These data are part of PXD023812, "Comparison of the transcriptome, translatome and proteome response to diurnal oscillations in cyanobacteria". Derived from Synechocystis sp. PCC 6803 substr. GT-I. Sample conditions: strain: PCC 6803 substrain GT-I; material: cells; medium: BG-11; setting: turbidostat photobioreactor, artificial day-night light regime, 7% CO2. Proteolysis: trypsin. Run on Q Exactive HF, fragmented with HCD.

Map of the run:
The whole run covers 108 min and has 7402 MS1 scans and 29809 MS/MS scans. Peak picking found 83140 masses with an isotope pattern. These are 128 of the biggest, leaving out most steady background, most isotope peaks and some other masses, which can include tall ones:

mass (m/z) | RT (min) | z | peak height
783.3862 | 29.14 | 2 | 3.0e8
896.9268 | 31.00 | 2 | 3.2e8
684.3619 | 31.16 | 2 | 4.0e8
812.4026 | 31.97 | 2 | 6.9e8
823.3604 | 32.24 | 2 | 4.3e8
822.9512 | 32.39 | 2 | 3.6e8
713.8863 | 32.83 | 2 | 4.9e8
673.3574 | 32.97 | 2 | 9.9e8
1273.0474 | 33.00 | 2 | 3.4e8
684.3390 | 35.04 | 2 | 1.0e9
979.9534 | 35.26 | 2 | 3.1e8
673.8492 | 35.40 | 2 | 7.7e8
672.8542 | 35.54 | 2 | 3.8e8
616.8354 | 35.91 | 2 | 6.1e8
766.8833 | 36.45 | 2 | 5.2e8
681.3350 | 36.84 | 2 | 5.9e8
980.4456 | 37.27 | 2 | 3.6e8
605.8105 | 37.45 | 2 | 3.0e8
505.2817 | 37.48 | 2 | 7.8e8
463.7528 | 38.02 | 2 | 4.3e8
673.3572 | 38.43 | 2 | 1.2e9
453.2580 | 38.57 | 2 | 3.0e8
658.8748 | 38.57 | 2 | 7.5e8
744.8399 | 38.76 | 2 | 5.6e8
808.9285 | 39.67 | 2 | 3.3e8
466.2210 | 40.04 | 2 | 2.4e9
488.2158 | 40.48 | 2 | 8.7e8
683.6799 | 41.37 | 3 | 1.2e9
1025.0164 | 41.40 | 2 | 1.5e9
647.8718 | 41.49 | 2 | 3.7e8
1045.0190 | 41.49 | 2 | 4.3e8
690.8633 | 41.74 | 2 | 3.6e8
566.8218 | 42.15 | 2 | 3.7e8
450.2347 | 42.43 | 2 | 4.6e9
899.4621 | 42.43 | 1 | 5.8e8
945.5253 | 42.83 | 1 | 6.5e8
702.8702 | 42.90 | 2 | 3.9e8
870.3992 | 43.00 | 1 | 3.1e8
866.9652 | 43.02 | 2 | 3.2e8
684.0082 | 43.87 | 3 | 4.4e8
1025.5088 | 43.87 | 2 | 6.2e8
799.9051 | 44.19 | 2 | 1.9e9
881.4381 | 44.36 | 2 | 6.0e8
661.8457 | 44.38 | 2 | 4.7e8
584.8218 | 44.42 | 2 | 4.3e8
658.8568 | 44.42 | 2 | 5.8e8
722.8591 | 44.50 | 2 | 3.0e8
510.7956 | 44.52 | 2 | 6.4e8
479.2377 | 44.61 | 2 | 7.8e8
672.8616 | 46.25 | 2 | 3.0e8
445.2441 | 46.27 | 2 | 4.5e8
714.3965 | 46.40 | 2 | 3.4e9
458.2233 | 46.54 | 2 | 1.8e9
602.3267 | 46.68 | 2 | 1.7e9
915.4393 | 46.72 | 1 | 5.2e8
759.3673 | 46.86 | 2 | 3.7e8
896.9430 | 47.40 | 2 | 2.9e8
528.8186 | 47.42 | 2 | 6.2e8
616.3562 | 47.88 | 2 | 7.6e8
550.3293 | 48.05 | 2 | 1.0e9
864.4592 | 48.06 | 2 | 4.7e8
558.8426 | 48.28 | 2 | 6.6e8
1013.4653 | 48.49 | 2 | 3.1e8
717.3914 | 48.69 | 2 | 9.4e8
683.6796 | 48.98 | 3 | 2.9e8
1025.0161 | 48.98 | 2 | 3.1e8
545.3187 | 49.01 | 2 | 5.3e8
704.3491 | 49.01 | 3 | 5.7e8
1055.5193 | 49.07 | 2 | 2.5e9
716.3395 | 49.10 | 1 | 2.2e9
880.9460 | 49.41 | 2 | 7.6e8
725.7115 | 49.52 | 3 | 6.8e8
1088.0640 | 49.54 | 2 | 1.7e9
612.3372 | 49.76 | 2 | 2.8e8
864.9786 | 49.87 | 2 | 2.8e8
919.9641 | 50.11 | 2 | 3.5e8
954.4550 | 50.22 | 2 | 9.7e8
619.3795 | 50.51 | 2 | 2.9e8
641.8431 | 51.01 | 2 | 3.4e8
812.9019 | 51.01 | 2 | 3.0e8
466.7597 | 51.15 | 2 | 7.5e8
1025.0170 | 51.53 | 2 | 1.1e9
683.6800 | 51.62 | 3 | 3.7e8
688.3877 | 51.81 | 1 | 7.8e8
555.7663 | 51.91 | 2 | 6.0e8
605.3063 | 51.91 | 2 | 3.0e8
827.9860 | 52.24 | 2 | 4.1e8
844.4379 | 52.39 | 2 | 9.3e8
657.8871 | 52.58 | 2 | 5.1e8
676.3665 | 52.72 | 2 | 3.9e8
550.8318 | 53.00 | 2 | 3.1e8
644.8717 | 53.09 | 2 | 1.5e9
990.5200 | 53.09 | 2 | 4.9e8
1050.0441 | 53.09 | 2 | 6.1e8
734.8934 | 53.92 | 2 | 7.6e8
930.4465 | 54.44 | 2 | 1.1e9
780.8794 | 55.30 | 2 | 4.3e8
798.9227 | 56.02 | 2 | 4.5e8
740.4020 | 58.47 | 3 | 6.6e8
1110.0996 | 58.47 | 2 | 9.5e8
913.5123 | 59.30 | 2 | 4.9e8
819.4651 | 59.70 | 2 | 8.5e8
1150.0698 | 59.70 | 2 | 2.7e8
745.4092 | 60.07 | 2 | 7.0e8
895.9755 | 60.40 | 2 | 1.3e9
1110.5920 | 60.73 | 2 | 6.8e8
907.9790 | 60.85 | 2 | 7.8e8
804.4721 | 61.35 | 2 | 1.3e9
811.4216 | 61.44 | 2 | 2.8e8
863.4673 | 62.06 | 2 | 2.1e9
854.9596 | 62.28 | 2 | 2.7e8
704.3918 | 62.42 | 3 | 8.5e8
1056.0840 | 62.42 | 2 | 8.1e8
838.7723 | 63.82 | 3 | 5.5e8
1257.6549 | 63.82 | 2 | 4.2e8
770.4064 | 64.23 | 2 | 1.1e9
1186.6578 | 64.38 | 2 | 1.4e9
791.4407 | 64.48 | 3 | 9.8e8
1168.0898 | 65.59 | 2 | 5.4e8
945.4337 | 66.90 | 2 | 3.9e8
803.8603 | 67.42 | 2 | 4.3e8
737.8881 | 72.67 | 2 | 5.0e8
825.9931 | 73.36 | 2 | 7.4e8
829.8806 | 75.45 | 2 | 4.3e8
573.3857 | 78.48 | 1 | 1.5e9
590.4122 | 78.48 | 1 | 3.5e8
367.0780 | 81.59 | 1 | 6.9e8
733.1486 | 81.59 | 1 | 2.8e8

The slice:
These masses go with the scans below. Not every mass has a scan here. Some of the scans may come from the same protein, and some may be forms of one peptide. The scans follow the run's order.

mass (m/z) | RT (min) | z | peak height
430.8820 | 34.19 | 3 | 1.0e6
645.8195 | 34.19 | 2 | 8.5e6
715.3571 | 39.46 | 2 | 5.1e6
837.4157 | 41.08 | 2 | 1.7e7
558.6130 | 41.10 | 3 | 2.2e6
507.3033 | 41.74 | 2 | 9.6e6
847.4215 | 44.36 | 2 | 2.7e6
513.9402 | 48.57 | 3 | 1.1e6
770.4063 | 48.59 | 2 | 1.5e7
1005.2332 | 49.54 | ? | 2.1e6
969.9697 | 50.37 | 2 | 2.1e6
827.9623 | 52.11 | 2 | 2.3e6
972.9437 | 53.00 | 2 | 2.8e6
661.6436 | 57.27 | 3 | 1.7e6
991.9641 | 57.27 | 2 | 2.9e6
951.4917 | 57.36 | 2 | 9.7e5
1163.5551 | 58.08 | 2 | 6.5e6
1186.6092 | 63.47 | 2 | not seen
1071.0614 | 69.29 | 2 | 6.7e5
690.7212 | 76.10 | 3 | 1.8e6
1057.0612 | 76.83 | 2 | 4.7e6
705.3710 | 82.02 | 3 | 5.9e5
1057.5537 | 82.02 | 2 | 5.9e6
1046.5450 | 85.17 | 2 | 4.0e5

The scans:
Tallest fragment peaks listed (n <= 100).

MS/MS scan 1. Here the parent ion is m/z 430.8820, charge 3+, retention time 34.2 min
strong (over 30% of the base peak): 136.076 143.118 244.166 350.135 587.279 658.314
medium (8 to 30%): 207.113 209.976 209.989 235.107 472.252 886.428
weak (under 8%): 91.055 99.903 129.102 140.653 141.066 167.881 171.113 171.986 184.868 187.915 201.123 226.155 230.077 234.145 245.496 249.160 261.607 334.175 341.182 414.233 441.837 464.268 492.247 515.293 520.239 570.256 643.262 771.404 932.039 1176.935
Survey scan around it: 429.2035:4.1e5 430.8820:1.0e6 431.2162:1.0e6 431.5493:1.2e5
Putative peptide: GIYADLADNNPK
Reliability: confident, 99%
From: Isoleucine--tRNA ligase (ileS, P73505)
Identified fragments: 129.10 y1-H2O; 136.08 imm Y; 143.12 a2; 171.11 b2; 207.11 int. YA-CO; 226.16 y2-H2O; 230.08 int. DN; 235.11 int. YA; 244.17 y2; 334.18 b3; 341.18 y3-NH3; 350.14 int. YAD; 472.25 y4; 492.25 a5; 520.24 b5; 570.26 y5-NH3; 587.28 y5; 658.31 y6; 771.40 y7; 886.43 y8

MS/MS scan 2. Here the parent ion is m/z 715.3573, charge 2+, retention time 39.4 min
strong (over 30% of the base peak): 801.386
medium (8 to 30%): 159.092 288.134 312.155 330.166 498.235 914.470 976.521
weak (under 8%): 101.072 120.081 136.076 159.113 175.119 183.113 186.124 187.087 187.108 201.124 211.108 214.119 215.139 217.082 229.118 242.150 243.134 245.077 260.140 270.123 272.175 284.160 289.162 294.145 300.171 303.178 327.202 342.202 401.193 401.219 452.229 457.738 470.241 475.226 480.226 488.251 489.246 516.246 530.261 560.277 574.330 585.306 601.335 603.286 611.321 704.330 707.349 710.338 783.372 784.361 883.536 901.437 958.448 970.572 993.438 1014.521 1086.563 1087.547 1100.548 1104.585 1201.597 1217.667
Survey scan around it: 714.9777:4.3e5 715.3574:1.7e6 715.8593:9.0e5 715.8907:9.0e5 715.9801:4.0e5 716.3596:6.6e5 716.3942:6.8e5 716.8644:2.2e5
Putative peptide: EVTWIPTQGENR
Reliability: confident, 99%
From: Isoleucine--tRNA ligase (ileS, P73505)
Identified fragments: 101.07 imm Q; 159.09 imm W; 175.12 y1; 201.12 a2; 211.11 b2-H2O; 229.12 b2; 260.14 int. TW-CO; 270.12 int. TW-H2O; 272.18 int. WI-CO; 288.13 int. TW; 289.16 y2; 300.17 int. WI; 312.16 b3-H2O; 330.17 b3; 401.19 y7++; 401.22 int. TWI; 457.74 y8++; 475.23 y4; 488.25 a4; 498.24 b4-H2O; 516.25 b4; 603.29 y5; 611.32 b5-H2O; 704.33 y6; 783.37 y7-H2O; 784.36 y7-NH3; 801.39 y7; 914.47 y8; 1100.55 y9; 1201.60 y10

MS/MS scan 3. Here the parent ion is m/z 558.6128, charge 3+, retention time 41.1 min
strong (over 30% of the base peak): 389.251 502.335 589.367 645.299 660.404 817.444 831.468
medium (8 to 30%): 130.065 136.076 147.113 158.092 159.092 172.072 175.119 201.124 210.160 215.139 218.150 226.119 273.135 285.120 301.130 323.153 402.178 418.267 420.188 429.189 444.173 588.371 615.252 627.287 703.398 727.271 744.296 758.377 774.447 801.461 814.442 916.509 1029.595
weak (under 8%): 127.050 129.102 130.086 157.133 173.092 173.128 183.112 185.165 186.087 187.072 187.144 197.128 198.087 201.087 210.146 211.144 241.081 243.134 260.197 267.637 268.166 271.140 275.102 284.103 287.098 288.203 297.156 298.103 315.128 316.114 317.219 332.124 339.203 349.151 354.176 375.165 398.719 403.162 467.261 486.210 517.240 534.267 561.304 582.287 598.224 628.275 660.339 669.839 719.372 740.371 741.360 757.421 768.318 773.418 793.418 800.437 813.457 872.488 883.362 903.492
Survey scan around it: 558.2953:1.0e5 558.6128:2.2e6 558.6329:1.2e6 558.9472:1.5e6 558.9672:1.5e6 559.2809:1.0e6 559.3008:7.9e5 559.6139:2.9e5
Putative peptide: NWQGEEVGNASLTLR
Reliability: confident, 99%
From: Large ribosomal subunit protein uL4 (rplD, P73319)
Identified fragments: 158.09 y1-NH3; 159.09 imm W; 172.07 int. GN; 173.13 int. SL-CO; 175.12 y1; 183.11 int. SL-H2O; 186.09 int. QG; 187.07 int. GE; 187.14 int. LT-CO; 197.13 int. LT-H2O; 201.12 int. SL; 215.14 int. LT; 271.14 int. VGN; 273.14 a2; 284.10 b2-NH3; 288.20 y2; 298.10 int. GEE-H2O; 301.13 b2; 315.13 int. QGE; 316.11 int. GEE; 389.25 y3; 429.19 b3; 444.17 int. QGEE; 486.21 b4; 502.34 y4; 589.37 y5; 598.22 b5-NH3; 615.25 b5; 660.40 y6; 727.27 b6-NH3; 744.30 b6; 757.42 y7-NH3; 774.45 y7; 813.46 y8-H2O; 814.44 y8-NH3; 831.47 y8; 883.36 b8-NH3
Apparently also in the isolation window: QYGAPQIVNDGITVAK [z=3] - 147.11 y1; 218.15 y2; 317.22 y3; 349.15 b3; 418.27 y4; 420.19 b4; 517.24 b5; 588.37 y6; 645.30 b6; 703.40 y7; 817.44 y8; 916.51 y9; 1029.60 y10

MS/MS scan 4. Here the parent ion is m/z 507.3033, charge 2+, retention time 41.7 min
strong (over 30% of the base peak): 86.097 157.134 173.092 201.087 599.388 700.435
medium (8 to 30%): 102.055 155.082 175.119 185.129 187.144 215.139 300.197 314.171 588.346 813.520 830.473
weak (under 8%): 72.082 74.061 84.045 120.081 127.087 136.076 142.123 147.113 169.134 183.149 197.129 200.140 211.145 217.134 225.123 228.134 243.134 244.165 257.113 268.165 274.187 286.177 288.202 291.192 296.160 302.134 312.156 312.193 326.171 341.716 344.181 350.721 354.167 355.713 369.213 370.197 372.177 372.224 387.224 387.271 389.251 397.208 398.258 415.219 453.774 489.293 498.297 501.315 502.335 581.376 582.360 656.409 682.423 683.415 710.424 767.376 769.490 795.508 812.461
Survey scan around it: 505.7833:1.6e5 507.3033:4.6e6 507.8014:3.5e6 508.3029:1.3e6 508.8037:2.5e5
Putative peptide: AELTPLTLR
Reliability: confident, 99%
From: Isoleucine--tRNA ligase (ileS, P73505)
Identified fragments: 74.06 imm T; 84.05 imm E-H2O; 86.10 imm L/I; 102.06 imm E; 173.09 a2; 175.12 y1; 183.15 int. PL-CO; 187.14 int. LT-CO; 197.13 int. LT-H2O; 201.09 b2; 211.15 int. PL; 215.14 int. LT; 225.12 int. EL-H2O; 243.13 int. EL; 286.18 a3; 288.20 y2; 291.19 y5-H2O++; 296.16 b3-H2O; 300.20 y5++; 312.19 int. LTP; 314.17 b3; 326.17 int. ELT-H2O; 341.72 y6-H2O++; 344.18 int. ELT; 350.72 y6++; 372.22 y3-NH3; 387.22 a4; 389.25 y3; 397.21 b4-H2O; 398.26 y7-H2O++; 415.22 b4; 498.30 p-H2O++; 502.34 y4; 581.38 y5-H2O; 582.36 y5-NH3; 599.39 y5; 682.42 y6-H2O; 683.42 y6-NH3; 700.44 y6; 795.51 y7-H2O; 813.52 y7
Apparently also in the isolation window: AIELSNIVR [z=2] - 185.13 b2; 274.19 y2; 387.27 y3; 501.32 y4; 588.35 y5; 830.47 y7

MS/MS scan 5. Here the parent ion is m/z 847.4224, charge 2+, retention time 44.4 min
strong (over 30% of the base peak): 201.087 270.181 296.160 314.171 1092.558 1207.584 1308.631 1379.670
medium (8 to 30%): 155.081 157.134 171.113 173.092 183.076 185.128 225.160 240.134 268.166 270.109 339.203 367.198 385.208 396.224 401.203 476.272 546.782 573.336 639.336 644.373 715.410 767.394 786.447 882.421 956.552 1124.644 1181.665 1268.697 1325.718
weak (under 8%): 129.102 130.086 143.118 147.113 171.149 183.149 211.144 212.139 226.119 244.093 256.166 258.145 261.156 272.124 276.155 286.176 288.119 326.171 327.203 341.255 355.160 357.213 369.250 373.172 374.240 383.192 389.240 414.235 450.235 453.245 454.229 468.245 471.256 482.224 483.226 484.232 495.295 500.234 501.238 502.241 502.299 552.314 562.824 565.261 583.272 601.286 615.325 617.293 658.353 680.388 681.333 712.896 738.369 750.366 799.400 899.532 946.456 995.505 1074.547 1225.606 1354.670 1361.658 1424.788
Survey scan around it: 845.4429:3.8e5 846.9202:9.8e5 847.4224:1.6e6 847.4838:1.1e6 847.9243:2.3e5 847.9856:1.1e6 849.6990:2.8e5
Putative peptide: EAIATDPIDQYSLEK isolated at M+1
Reliability: confident, 99%
From: Sll0283 protein (sll0283, Q55913)
Identified fragments: 129.10 y1-H2O; 130.09 y1-NH3; 147.11 y1; 157.13 int. AI-CO; 173.09 a2; 183.08 b2-H2O; 183.15 int. PI-CO; 185.13 int. AI; 201.09 b2; 211.14 int. PI; 244.09 int. DQ; 256.17 int. AIA; 258.15 y2-H2O; 270.11 int. ATD-H2O; 276.16 y2; 286.18 a3; 288.12 int. ATD; 296.16 b3-H2O; 314.17 b3; 326.17 int. DPI; 357.21 a4; 367.20 b4-H2O; 385.21 b4; 389.24 y3; 401.20 int. IATD; 454.23 int. PIDQ; 468.25 b5-H2O; 476.27 y4; 546.78 y9++; 583.27 b6-H2O; 601.29 b6; 617.29 int. PIDQY; 639.34 y5; 681.33 y12-H2O++; 738.37 y13-NH3++; 750.37 y6-NH3; 767.39 y6; 882.42 y7; 995.51 y8; 1074.55 y9-H2O; 1092.56 y9; 1207.58 y10; 1308.63 y11; 1361.66 y12-H2O; 1379.67 y12

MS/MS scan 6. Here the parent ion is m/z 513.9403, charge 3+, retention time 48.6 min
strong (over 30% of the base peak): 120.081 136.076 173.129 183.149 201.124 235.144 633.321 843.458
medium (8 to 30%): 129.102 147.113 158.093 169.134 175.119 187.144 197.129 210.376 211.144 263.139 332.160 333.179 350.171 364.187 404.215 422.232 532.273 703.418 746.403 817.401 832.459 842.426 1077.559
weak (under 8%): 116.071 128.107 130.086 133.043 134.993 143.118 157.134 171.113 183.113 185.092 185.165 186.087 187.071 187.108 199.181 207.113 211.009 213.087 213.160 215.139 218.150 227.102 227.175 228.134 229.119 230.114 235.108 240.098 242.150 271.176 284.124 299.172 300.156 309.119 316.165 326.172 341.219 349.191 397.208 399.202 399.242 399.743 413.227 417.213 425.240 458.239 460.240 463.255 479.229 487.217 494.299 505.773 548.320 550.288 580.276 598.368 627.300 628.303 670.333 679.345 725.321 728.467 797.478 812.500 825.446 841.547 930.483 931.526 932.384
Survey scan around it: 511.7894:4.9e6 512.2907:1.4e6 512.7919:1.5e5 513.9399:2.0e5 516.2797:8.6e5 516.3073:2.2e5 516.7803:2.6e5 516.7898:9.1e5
Putative peptide: SIYVSFPITQAGEK
Reliability: confident, 99%
From: Isoleucine--tRNA ligase (ileS, P73505)
Identified fragments: 120.08 imm F; 129.10 y1-H2O; 130.09 y1-NH3; 136.08 imm Y; 147.11 y1; 173.13 a2; 183.11 b2-H2O; 183.15 int. PI-CO; 187.07 int. GE; 187.11 int. VS; 187.14 int. IT-CO; 197.13 int. IT-H2O; 201.12 b2; 207.11 int. SF-CO; 211.14 int. PI; 215.14 int. IT; 230.11 int. TQ; 235.11 int. SF; 235.14 int. YV-CO; 263.14 int. YV; 332.16 int. SFP; 333.18 y3; 350.17 int. YVS; 364.19 b3; 404.22 y4; 413.23 y8-H2O++; 422.23 y8++; 463.26 b4; 532.27 y5; 550.29 b5; 633.32 y6; 679.35 b6-H2O; 746.40 y7; 825.45 y8-H2O; 843.46 y8; 1077.56 y10

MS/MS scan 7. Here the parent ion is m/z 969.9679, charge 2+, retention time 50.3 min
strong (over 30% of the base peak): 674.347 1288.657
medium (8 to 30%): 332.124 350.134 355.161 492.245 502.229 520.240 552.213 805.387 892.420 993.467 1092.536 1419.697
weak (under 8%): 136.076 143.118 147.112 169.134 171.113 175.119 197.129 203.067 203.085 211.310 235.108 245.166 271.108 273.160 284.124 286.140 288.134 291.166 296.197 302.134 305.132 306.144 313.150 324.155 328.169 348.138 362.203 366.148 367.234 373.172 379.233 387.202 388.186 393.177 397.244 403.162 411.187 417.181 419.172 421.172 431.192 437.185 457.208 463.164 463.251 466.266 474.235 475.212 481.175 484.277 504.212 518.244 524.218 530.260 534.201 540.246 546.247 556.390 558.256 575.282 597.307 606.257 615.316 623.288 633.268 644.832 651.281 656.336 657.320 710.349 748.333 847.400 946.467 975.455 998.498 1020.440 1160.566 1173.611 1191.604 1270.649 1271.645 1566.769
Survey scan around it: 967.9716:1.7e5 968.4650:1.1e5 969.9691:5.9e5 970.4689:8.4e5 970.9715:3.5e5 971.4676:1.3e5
Putative peptide: AVDSFMPVVTSMPNTAGSK
Reliability: confident, 99%
From: Slr1597 protein (slr1597, P72976)
Identified fragments: 143.12 a2; 147.11 y1; 169.13 int. PV-CO; 171.11 b2; 197.13 int. PV; 203.07 int. DS; 235.11 int. SF; 284.12 int. VDS-H2O; 286.14 b3; 291.17 y3; 296.20 int. PVV; 302.13 int. VDS; 313.15 int. PNT; 328.17 int. MPV; 332.12 int. DSF-H2O; 348.14 int. SFM-H2O; 350.13 int. DSF; 355.16 b4-H2O; 362.20 y4; 366.15 int. SFM; 373.17 b4; 397.24 int. PVVT; 417.18 int. TSMP; 463.25 y5; 481.18 int. DSFM; 484.28 int. PVVTS; 492.25 a5; 502.23 b5-H2O; 520.24 b5; 615.32 int. PVVTSM; 623.29 a6; 633.27 b6-H2O; 644.83 y13++; 651.28 b6; 656.34 y7-H2O; 657.32 y7-NH3; 674.35 y7; 710.35 y14++; 748.33 b7; 805.39 y8; 847.40 b8; 892.42 y9; 946.47 b9; 975.46 y10-H2O; 993.47 y10; 1092.54 y11; 1191.60 y12; 1270.65 y13-H2O; 1271.65 y13-H2O iso1; 1288.66 y13; 1419.70 y14; 1566.77 y15

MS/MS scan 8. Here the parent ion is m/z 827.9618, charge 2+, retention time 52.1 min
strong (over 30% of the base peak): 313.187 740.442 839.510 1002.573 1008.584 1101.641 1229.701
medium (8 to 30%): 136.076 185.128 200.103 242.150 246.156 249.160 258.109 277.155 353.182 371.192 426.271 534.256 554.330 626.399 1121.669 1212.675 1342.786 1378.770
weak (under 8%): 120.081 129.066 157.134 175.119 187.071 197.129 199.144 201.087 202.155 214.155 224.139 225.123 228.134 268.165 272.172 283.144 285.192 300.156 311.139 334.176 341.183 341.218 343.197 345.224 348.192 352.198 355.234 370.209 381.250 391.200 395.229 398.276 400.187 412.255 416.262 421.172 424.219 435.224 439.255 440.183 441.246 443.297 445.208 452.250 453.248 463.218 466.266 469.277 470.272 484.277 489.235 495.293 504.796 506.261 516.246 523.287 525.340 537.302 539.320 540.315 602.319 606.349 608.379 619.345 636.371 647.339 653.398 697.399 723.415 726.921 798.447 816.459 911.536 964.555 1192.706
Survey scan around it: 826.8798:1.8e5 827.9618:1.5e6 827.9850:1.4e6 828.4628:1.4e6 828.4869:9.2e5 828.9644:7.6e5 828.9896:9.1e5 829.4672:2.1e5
Putative peptide: YIGEAIPLTNIPTPR
Reliability: confident, 99%
From: Uncharacterized methyltransferase slr0309 (slr0309, Q55914)
Identified fragments: 136.08 imm Y; 175.12 y1; 249.16 a2; 258.11 int. GEA; 272.17 y2; 277.16 b2; 300.16 int. IGE; 334.18 b3; 371.19 int. IGEA; 435.22 a4; 445.21 b4-H2O; 453.25 y4-NH3; 463.22 b4; 470.27 y4; 504.80 y9++; 506.26 a5; 516.25 b5-H2O; 534.26 b5; 539.32 int. PLTNI; 619.35 a6; 636.37 int. PLTNIP; 647.34 b6; 697.40 y6; 798.45 y7; 911.54 y8; 1008.58 y9; 1121.67 y10; 1192.71 y11; 1378.77 y13
Apparently also in the isolation window: IAQLQVYVNPIAVAR [z=2] - 185.13 b2; 246.16 y2; 313.19 b3; 345.22 y3; 416.26 y4; 426.27 b4; 554.33 b5; 626.40 y6; 653.40 b6; 740.44 y7; 816.46 b7; 839.51 y8; 1002.57 y9; 1101.64 y10; 1229.70 y11; 1342.79 y12

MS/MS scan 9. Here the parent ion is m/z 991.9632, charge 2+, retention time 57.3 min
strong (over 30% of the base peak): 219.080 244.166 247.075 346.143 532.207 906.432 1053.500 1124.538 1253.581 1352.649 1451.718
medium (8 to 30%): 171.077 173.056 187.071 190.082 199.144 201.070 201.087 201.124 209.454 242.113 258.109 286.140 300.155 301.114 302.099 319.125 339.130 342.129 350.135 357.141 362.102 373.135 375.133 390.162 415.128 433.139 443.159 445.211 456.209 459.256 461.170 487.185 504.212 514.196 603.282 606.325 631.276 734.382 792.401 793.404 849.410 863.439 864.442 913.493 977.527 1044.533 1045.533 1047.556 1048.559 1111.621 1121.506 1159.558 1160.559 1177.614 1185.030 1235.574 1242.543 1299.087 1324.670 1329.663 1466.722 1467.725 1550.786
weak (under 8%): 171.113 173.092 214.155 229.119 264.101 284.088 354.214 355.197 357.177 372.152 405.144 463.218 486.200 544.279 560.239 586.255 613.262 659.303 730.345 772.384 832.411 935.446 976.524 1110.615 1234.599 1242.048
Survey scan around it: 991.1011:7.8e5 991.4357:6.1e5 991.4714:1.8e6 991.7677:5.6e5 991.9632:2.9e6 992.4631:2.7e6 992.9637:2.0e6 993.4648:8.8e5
Putative peptide: ADN[+0.9840]MVVVEAFGDQFSQPK
Reliability: probable, 95%
From: Large ribosomal subunit protein uL4 (rplD, P73319)
Identified fragments: 173.06 int. GD; 173.09 int. EA-CO; 187.07 b2; 199.14 int. VV; 201.09 int. EA; 201.12 int. VE-CO; 219.08 int. N[+0.9840]M-CO; 229.12 int. VE; 244.17 y2; 247.08 int. N[+0.9840]M; 284.09 b3-H2O; 300.16 int. VEA; 301.11 int. GDQ; 302.10 b3; 346.14 int. N[+0.9840]MV; 354.21 y3-H2O; 355.20 y3-NH3; 362.10 int. DN[+0.9840]M; 405.14 a4; 415.13 b4-H2O; 433.14 b4; 445.21 int. N[+0.9840]MVV; 459.26 y4; 461.17 int. DN[+0.9840]MV; 504.21 a5; 514.20 b5-H2O; 532.21 b5; 603.28 a6; 606.33 y5; 613.26 b6-H2O; 631.28 b6; 730.35 b7; 734.38 y6; 832.41 y15-H2O++; 849.41 y7; 906.43 y8; 1053.50 y9; 1124.54 y10; 1235.57 y11-H2O; 1253.58 y11; 1352.65 y12; 1451.72 y13; 1550.79 y14

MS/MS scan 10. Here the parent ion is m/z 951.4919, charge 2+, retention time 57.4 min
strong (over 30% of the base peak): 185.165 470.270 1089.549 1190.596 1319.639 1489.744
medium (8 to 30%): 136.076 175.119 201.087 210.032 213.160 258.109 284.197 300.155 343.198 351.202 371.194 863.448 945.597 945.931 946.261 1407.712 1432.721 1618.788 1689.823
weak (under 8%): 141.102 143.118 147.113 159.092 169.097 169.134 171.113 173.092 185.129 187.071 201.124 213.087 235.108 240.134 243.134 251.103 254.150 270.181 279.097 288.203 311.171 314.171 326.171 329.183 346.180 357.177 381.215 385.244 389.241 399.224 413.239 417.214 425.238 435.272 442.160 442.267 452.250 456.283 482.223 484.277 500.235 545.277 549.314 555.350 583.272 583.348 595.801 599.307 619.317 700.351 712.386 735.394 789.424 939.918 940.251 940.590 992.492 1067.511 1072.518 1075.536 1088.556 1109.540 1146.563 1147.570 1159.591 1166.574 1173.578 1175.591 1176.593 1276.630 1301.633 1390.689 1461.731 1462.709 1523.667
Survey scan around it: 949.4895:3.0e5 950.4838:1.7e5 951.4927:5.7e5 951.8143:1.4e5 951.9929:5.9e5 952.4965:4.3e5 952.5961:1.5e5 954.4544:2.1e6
Putative peptide: VIAEGIETPEQWNFLR
Reliability: confident, 99%
From: Regulatory components of sensory transduction system (slr1305, P72843)
Identified fragments: 143.12 int. GI-CO; 159.09 imm W; 171.11 int. GI; 173.09 int. AE-CO; 175.12 y1; 185.13 int. IA; 185.17 a2; 187.07 int. EG; 201.09 int. AE; 213.16 b2; 243.13 int. IE; 258.11 int. EQ; 284.20 b3; 288.20 y2; 300.16 int. EGI; 314.17 int. IAE; 371.19 int. IAEG; 385.24 a4; 413.24 b4; 435.27 y3; 452.25 b5-H2O; 545.28 y8++; 549.31 y4; 555.35 a6; 583.35 b6; 595.80 y9++; 712.39 b7; 735.39 y5; 863.45 y6; 992.49 y7; 1072.52 y8-NH3; 1089.55 y8; 1173.58 y9-NH3; 1190.60 y9; 1301.63 y10-H2O; 1319.64 y10; 1432.72 y11; 1489.74 y12; 1618.79 y13; 1689.82 y14

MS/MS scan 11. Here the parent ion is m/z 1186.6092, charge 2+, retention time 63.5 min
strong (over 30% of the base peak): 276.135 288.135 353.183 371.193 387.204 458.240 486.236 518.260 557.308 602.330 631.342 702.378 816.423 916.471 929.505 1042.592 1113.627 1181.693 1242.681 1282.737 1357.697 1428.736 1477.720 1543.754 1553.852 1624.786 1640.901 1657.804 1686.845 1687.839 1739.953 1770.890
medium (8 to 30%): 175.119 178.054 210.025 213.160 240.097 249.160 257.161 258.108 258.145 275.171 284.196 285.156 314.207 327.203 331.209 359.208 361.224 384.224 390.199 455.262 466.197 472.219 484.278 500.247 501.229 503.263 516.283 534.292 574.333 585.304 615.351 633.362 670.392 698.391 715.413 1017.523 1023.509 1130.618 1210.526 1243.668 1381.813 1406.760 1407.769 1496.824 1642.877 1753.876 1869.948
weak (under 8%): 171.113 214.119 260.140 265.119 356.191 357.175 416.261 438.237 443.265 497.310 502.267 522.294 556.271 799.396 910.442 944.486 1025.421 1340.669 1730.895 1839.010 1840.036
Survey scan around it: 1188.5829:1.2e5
Putative peptide: FAGLNVLNDAN[+0.9840]EAIINALQDQK
Reliability: probable, 95%
From: Isoleucine--tRNA ligase (ileS, P73505)
Identified fragments: 171.11 int. GL; 213.16 int. VL; 214.12 int. NV; 257.16 y2-H2O; 258.15 y2-NH3; 275.17 y2; 276.14 b3; 285.16 int. GLN; 327.20 int. LNV; 356.19 int. AGLN; 357.18 int. LQD; 384.22 int. GLNV; 390.20 y3; 486.24 b5-NH3; 500.25 y4-H2O; 501.23 y4-NH3; 503.26 b5; 518.26 y4; 574.33 a6; 585.30 b6-NH3; 602.33 b6; 631.34 y5; 698.39 b7-NH3; 702.38 y6; 715.41 b7; 799.40 y7-NH3; 816.42 y7; 929.51 y8; 944.49 b9; 1042.59 y9; 1113.63 y10; 1242.68 y11; 1340.67 y12-NH3; 1357.70 y12; 1428.74 y13; 1543.75 y14; 1657.80 y15; 1753.88 y16-NH3; 1770.89 y16; 1869.95 y17

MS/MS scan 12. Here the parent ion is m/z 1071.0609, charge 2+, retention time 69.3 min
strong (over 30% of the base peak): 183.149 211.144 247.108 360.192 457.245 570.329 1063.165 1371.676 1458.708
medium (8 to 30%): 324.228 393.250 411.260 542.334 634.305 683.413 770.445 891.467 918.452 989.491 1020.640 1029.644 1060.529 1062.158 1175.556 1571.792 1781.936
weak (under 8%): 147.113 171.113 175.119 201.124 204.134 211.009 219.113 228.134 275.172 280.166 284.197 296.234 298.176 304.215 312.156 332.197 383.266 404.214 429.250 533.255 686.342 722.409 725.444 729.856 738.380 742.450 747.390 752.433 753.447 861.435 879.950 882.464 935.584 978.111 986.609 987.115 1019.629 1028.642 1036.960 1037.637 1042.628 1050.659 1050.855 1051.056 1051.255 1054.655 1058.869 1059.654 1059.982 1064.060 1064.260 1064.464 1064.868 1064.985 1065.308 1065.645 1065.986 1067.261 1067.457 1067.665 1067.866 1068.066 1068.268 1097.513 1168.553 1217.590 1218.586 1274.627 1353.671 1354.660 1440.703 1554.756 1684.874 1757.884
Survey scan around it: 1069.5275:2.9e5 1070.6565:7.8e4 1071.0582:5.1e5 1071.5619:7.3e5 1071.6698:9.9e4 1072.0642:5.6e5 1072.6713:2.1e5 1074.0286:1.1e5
Putative peptide: [+26.0157]-YGLPILSPVDAAGNLTEEAGK
Reliability: probable, 90%
From: Isoleucine--tRNA ligase (ileS, P73505)
Identified fragments: 147.11 y1; 171.11 int. GL; 183.15 int. LP-CO; 201.12 int. LS; 204.13 y2; 211.14 int. LP; 219.11 a2; 228.13 int. NL; 247.11 b2; 275.17 y3; 280.17 int. LSP-H2O; 298.18 int. LSP; 312.16 int. PVD; 324.23 int. LPI; 332.20 a3; 360.19 b3; 404.21 y4; 411.26 int. PILS; 429.25 a4; 457.25 b4; 533.26 y5; 542.33 a5; 570.33 b5; 634.31 y6; 683.41 b6; 686.34 y14++; 729.86 y15++; 742.45 a7; 747.39 y7; 752.43 b7-H2O; 770.45 b7; 861.44 y8; 882.46 y18-H2O++; 891.47 y18++; 918.45 y9; 989.49 y10; 1060.53 y11; 1175.56 y12; 1274.63 y13; 1353.67 y14-H2O; 1354.66 y14-NH3; 1371.68 y14; 1440.70 y15-H2O; 1458.71 y15; 1554.76 y16-NH3; 1571.79 y16; 1684.87 y17; 1781.94 y18

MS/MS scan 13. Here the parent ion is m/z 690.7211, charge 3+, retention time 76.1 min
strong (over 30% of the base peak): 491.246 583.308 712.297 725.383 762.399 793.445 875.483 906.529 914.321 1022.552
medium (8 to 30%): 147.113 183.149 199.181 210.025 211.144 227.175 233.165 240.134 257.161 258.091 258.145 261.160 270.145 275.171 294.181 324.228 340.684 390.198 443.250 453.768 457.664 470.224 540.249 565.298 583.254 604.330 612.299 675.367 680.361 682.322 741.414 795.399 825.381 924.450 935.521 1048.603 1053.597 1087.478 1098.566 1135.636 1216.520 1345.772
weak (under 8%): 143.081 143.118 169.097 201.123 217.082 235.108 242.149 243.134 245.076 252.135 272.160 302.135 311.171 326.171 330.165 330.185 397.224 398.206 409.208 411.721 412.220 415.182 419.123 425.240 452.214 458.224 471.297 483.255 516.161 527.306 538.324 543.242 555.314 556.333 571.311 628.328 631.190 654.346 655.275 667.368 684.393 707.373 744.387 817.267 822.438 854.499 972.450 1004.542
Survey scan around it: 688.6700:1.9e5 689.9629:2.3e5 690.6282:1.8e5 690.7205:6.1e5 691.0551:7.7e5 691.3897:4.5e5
Putative peptide: AAPATAEIPIIFLSALTDQK
Reliability: confident, 99%
From: Regulatory components of sensory transduction system (slr1305, P72843)
Identified fragments: 143.08 b2; 147.11 y1; 240.13 b3; 252.14 int. PAT-H2O; 257.16 y2-H2O; 258.15 y2-NH3; 270.15 int. PAT; 272.16 int. LSA; 275.17 y2; 302.14 int. TAE; 311.17 b4; 324.23 int. IPI; 330.17 int. LTD; 390.20 y3; 412.22 b5; 458.22 int. LTDQ; 470.22 int. PATAE; 471.30 int. PIIF; 483.26 b6; 491.25 y4; 583.31 int. PATAEI; 604.33 y5; 612.30 b7; 675.37 y6; 707.37 b8-H2O; 725.38 b8; 744.39 y7-H2O; 762.40 y7; 822.44 b9; 875.48 y8; 935.52 b10; 1004.54 y9-H2O; 1022.55 y9; 1048.60 b11; 1135.64 y10; 1345.77 y12
Apparently also in the isolation window: ILTDIQGIEDFLGDMDFK [z=3] - 227.18 b2; 294.18 y2; 409.21 y3; 443.25 b4; 540.25 y4; 556.33 b5; 655.28 y5; 684.39 b6; 712.30 y6; 741.41 b7; 825.38 y7; 854.50 b8; 972.45 y8; 1087.48 y9; 1098.57 b10; 1216.52 y10

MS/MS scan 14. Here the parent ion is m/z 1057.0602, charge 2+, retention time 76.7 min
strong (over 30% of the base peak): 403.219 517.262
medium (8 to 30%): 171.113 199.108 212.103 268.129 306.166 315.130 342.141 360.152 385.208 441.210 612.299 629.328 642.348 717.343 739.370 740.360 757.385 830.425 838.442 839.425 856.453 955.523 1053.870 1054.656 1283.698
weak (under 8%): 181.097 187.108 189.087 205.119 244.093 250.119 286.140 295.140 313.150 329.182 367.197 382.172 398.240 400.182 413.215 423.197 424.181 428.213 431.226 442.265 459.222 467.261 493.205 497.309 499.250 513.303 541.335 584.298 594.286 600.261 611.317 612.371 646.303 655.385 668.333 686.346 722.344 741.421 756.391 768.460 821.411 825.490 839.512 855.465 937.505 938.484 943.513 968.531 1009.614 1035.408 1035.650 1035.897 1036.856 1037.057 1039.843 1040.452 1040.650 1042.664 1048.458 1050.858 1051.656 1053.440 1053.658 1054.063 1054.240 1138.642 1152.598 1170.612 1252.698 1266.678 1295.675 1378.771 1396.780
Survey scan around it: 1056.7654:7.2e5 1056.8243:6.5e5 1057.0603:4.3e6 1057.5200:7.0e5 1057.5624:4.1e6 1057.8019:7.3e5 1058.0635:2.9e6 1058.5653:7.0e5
Putative peptide: ASNSVGLGAVVSQLLAENPTSV
Reliability: confident, 99%
From: UDP-N-acetylmuramoyl-tripeptide--D-alanyl-D-alanine ligase (murF, P45450)
Identified fragments: 171.11 int. GL; 181.10 int. PT-H2O; 187.11 y2-H2O; 189.09 int. TS; 199.11 int. PT; 205.12 y2; 212.10 int. NP; 244.09 int. EN; 268.13 int. PTS-H2O; 286.14 int. PTS; 295.14 int. NPT-H2O; 306.17 y3; 313.15 int. NPT; 315.13 int. AEN; 329.18 int. SQL; 342.14 b4-H2O; 360.15 b4; 385.21 y4-H2O; 400.18 int. NPTS; 403.22 y4; 428.21 int. LAEN; 431.23 a5; 441.21 b5-H2O; 442.27 int. SQLL; 459.22 b5; 499.25 y5-H2O; 517.26 y5; 611.32 b7-H2O; 612.30 b7-NH3; 629.33 b7; 646.30 y6; 668.33 b8-H2O; 686.35 b8; 717.34 y7; 739.37 b9-H2O; 740.36 b9-NH3; 757.39 b9; 830.43 y8; 838.44 b10-H2O; 839.43 b10-NH3; 856.45 b10; 937.51 b11-H2O; 943.51 y9; 955.52 b11; 1152.60 b13-H2O; 1170.61 b13; 1266.68 b14-NH3; 1283.70 b14; 1378.77 b15-H2O; 1396.78 b15

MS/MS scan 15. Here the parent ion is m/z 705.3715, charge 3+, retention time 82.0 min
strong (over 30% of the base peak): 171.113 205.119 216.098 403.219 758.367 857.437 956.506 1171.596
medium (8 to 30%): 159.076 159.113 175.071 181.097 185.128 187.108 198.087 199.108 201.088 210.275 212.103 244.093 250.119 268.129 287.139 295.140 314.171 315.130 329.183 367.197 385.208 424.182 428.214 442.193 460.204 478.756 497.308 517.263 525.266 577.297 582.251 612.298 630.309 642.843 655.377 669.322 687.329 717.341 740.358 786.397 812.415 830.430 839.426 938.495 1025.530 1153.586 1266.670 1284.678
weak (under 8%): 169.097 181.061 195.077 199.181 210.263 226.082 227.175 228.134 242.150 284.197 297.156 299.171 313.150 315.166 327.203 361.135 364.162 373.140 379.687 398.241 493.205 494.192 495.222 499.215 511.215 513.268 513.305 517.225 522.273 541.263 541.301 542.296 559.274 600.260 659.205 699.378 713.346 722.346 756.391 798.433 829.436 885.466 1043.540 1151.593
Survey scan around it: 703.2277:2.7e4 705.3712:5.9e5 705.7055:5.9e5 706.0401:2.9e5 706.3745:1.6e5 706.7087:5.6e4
Relative to scan 14, this peptide measures about 0.99 Da heavier. The peaks in common include that scan's y2, y4, y5, y7 and y8. Shifted by that mass: that scan's b4 to 361.14, b5 to 460.20, b7 to 630.31, b8 to 687.33, b9 to 758.37.
Putative peptide: ASN[+0.9840]SVGLGAVVSQLLAENPTSV
Reliability: probable, 95%
From: UDP-N-acetylmuramoyl-tripeptide--D-alanyl-D-alanine ligase (murF, P45450)
Identified fragments: 159.08 b2; 171.11 int. GL; 181.10 int. PT-H2O; 185.13 int. LA; 187.11 y2-H2O; 198.09 int. SQ-H2O; 199.11 int. PT; 199.18 int. LL-CO; 201.09 int. AE; 205.12 y2; 212.10 int. NP; 216.10 int. SQ; 226.08 int. EN-H2O; 227.18 int. LL; 228.13 int. GLG; 242.15 int. QL; 244.09 int. EN; 295.14 int. NPT-H2O; 297.16 int. VSQ-H2O; 299.17 int. GLGA; 313.15 int. NPT; 314.17 int. LAE; 315.13 int. AEN; 315.17 int. VSQ; 327.20 int. VGLG; 329.18 int. SQL; 361.14 b4; 385.21 y4-H2O; 403.22 y4; 428.21 int. LAEN; 442.19 b5-H2O; 460.20 b5; 499.22 b6-H2O; 517.23 b6; 517.26 y5; 612.30 b7-H2O; 630.31 b7; 669.32 b8-H2O; 687.33 b8; 717.34 y7; 740.36 b9-H2O; 758.37 b9; 812.42 y8-H2O; 829.44 a10; 830.43 y8; 839.43 b10-H2O; 857.44 b10; 938.50 b11-H2O; 956.51 b11; 1025.53 b12-H2O; 1043.54 b12; 1153.59 b13-H2O; 1171.60 b13; 1266.67 b14-H2O; 1284.68 b14

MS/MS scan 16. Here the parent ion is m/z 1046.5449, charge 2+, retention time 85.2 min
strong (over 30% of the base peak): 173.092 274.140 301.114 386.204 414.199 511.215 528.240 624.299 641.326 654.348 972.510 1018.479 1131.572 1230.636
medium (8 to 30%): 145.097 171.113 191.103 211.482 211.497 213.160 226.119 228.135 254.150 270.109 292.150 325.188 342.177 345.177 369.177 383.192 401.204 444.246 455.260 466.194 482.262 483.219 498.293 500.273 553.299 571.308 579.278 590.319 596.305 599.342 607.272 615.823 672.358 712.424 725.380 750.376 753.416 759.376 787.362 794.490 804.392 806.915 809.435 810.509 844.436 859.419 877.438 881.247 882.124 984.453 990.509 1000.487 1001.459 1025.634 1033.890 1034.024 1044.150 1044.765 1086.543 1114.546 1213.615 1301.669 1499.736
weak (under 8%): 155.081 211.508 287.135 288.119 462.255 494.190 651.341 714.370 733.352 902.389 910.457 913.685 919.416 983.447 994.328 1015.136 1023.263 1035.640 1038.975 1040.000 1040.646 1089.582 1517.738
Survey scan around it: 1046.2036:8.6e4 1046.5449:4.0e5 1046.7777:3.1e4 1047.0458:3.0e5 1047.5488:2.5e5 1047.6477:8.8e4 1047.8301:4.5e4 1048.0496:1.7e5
Putative peptide: ADNLNIYDVLVADTIVATAT
Reliability: confident, 99%
From: Large ribosomal subunit protein uL4 (rplD, P73319)
Identified fragments: 171.11 int. VA; 173.09 y2-H2O; 191.10 y2; 213.16 int. VL; 228.14 int. NL; 270.11 int. ADT-H2O; 274.14 y3-H2O; 288.12 int. ADT; 292.15 y3; 301.11 b3; 342.18 int. NLN; 345.18 y4-H2O; 386.20 a4; 401.20 int. ADTI; 414.20 b4; 444.25 y5-H2O; 455.26 int. NLNI; 462.26 y5; 511.22 b5-NH3; 528.24 b5; 624.30 b6-NH3; 641.33 b6; 787.36 b7-NH3; 804.39 b7; 844.44 y9-H2O; 902.39 b8-NH3; 919.42 b8; 1001.46 b9-NH3; 1018.48 b9; 1114.55 b10-NH3; 1131.57 b10; 1213.62 b11-NH3; 1230.64 b11; 1301.67 b12; 1499.74 b14-H2O; 1517.74 b14

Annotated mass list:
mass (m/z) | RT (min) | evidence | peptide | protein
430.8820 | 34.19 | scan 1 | GIYADLADNNPK | ileS
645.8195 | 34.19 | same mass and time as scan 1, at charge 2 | GIYADLADNNPK | ileS
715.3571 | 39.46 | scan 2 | EVTWIPTQGENR | ileS
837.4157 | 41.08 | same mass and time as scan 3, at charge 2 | NWQGEEVGNASLTLR | rplD
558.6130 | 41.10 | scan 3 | NWQGEEVGNASLTLR | rplD
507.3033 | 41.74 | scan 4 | AELTPLTLR | ileS
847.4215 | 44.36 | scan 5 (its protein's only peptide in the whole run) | EAIATDPIDQYSLEK isolated at M+1 | Sll0283 protein (Q55913) (rests on one peptide)
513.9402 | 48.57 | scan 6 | SIYVSFPITQAGEK | ileS
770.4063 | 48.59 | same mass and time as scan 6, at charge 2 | SIYVSFPITQAGEK | ileS
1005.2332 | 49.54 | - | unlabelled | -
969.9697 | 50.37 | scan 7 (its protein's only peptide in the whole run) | AVDSFMPVVTSMPNTAGSK | Slr1597 protein (P72976) (rests on one peptide)
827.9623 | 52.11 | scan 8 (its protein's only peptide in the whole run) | YIGEAIPLTNIPTPR | slr0309 (rests on one peptide)
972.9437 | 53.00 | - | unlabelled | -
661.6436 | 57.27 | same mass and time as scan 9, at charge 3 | ADN[+0.9840]MVVVEAFGDQFSQPK | rplD
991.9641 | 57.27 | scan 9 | ADN[+0.9840]MVVVEAFGDQFSQPK | rplD
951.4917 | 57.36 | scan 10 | VIAEGIETPEQWNFLR | Regulatory components of sensory transduction system (P72843)
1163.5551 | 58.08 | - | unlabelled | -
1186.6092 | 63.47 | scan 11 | FAGLNVLNDAN[+0.9840]EAIINALQDQK | ileS
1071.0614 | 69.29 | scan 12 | [+26.0157]-YGLPILSPVDAAGNLTEEAGK | ileS
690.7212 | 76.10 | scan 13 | AAPATAEIPIIFLSALTDQK | Regulatory components of sensory transduction system (P72843)
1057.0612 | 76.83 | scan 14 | ASNSVGLGAVVSQLLAENPTSV | murF
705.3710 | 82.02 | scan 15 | ASN[+0.9840]SVGLGAVVSQLLAENPTSV | murF
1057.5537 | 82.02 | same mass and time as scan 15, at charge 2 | ASN[+0.9840]SVGLGAVVSQLLAENPTSV | murF
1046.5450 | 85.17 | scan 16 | ADNLNIYDVLVADTIVATAT | rplD

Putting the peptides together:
- Scans 1, 2, 4, 6, 11 and 12: 6 peptides of Isoleucine--tRNA ligase (ileS, P73505). These scans cover residues 39-50, 118-126, 213-226, 357-399 and 446-457 of its 988 residues.
- Scans 3, 9 and 16: 3 peptides of Large ribosomal subunit protein uL4 (rplD, P73319). These scans cover residues 8-22, 118-135 and 180-199 of its 210 residues.
- Scans 10 and 13: 2 peptides of Regulatory components of sensory transduction system (slr1305, P72843). These scans cover residues 74-93 and 793-808 of its 840 residues.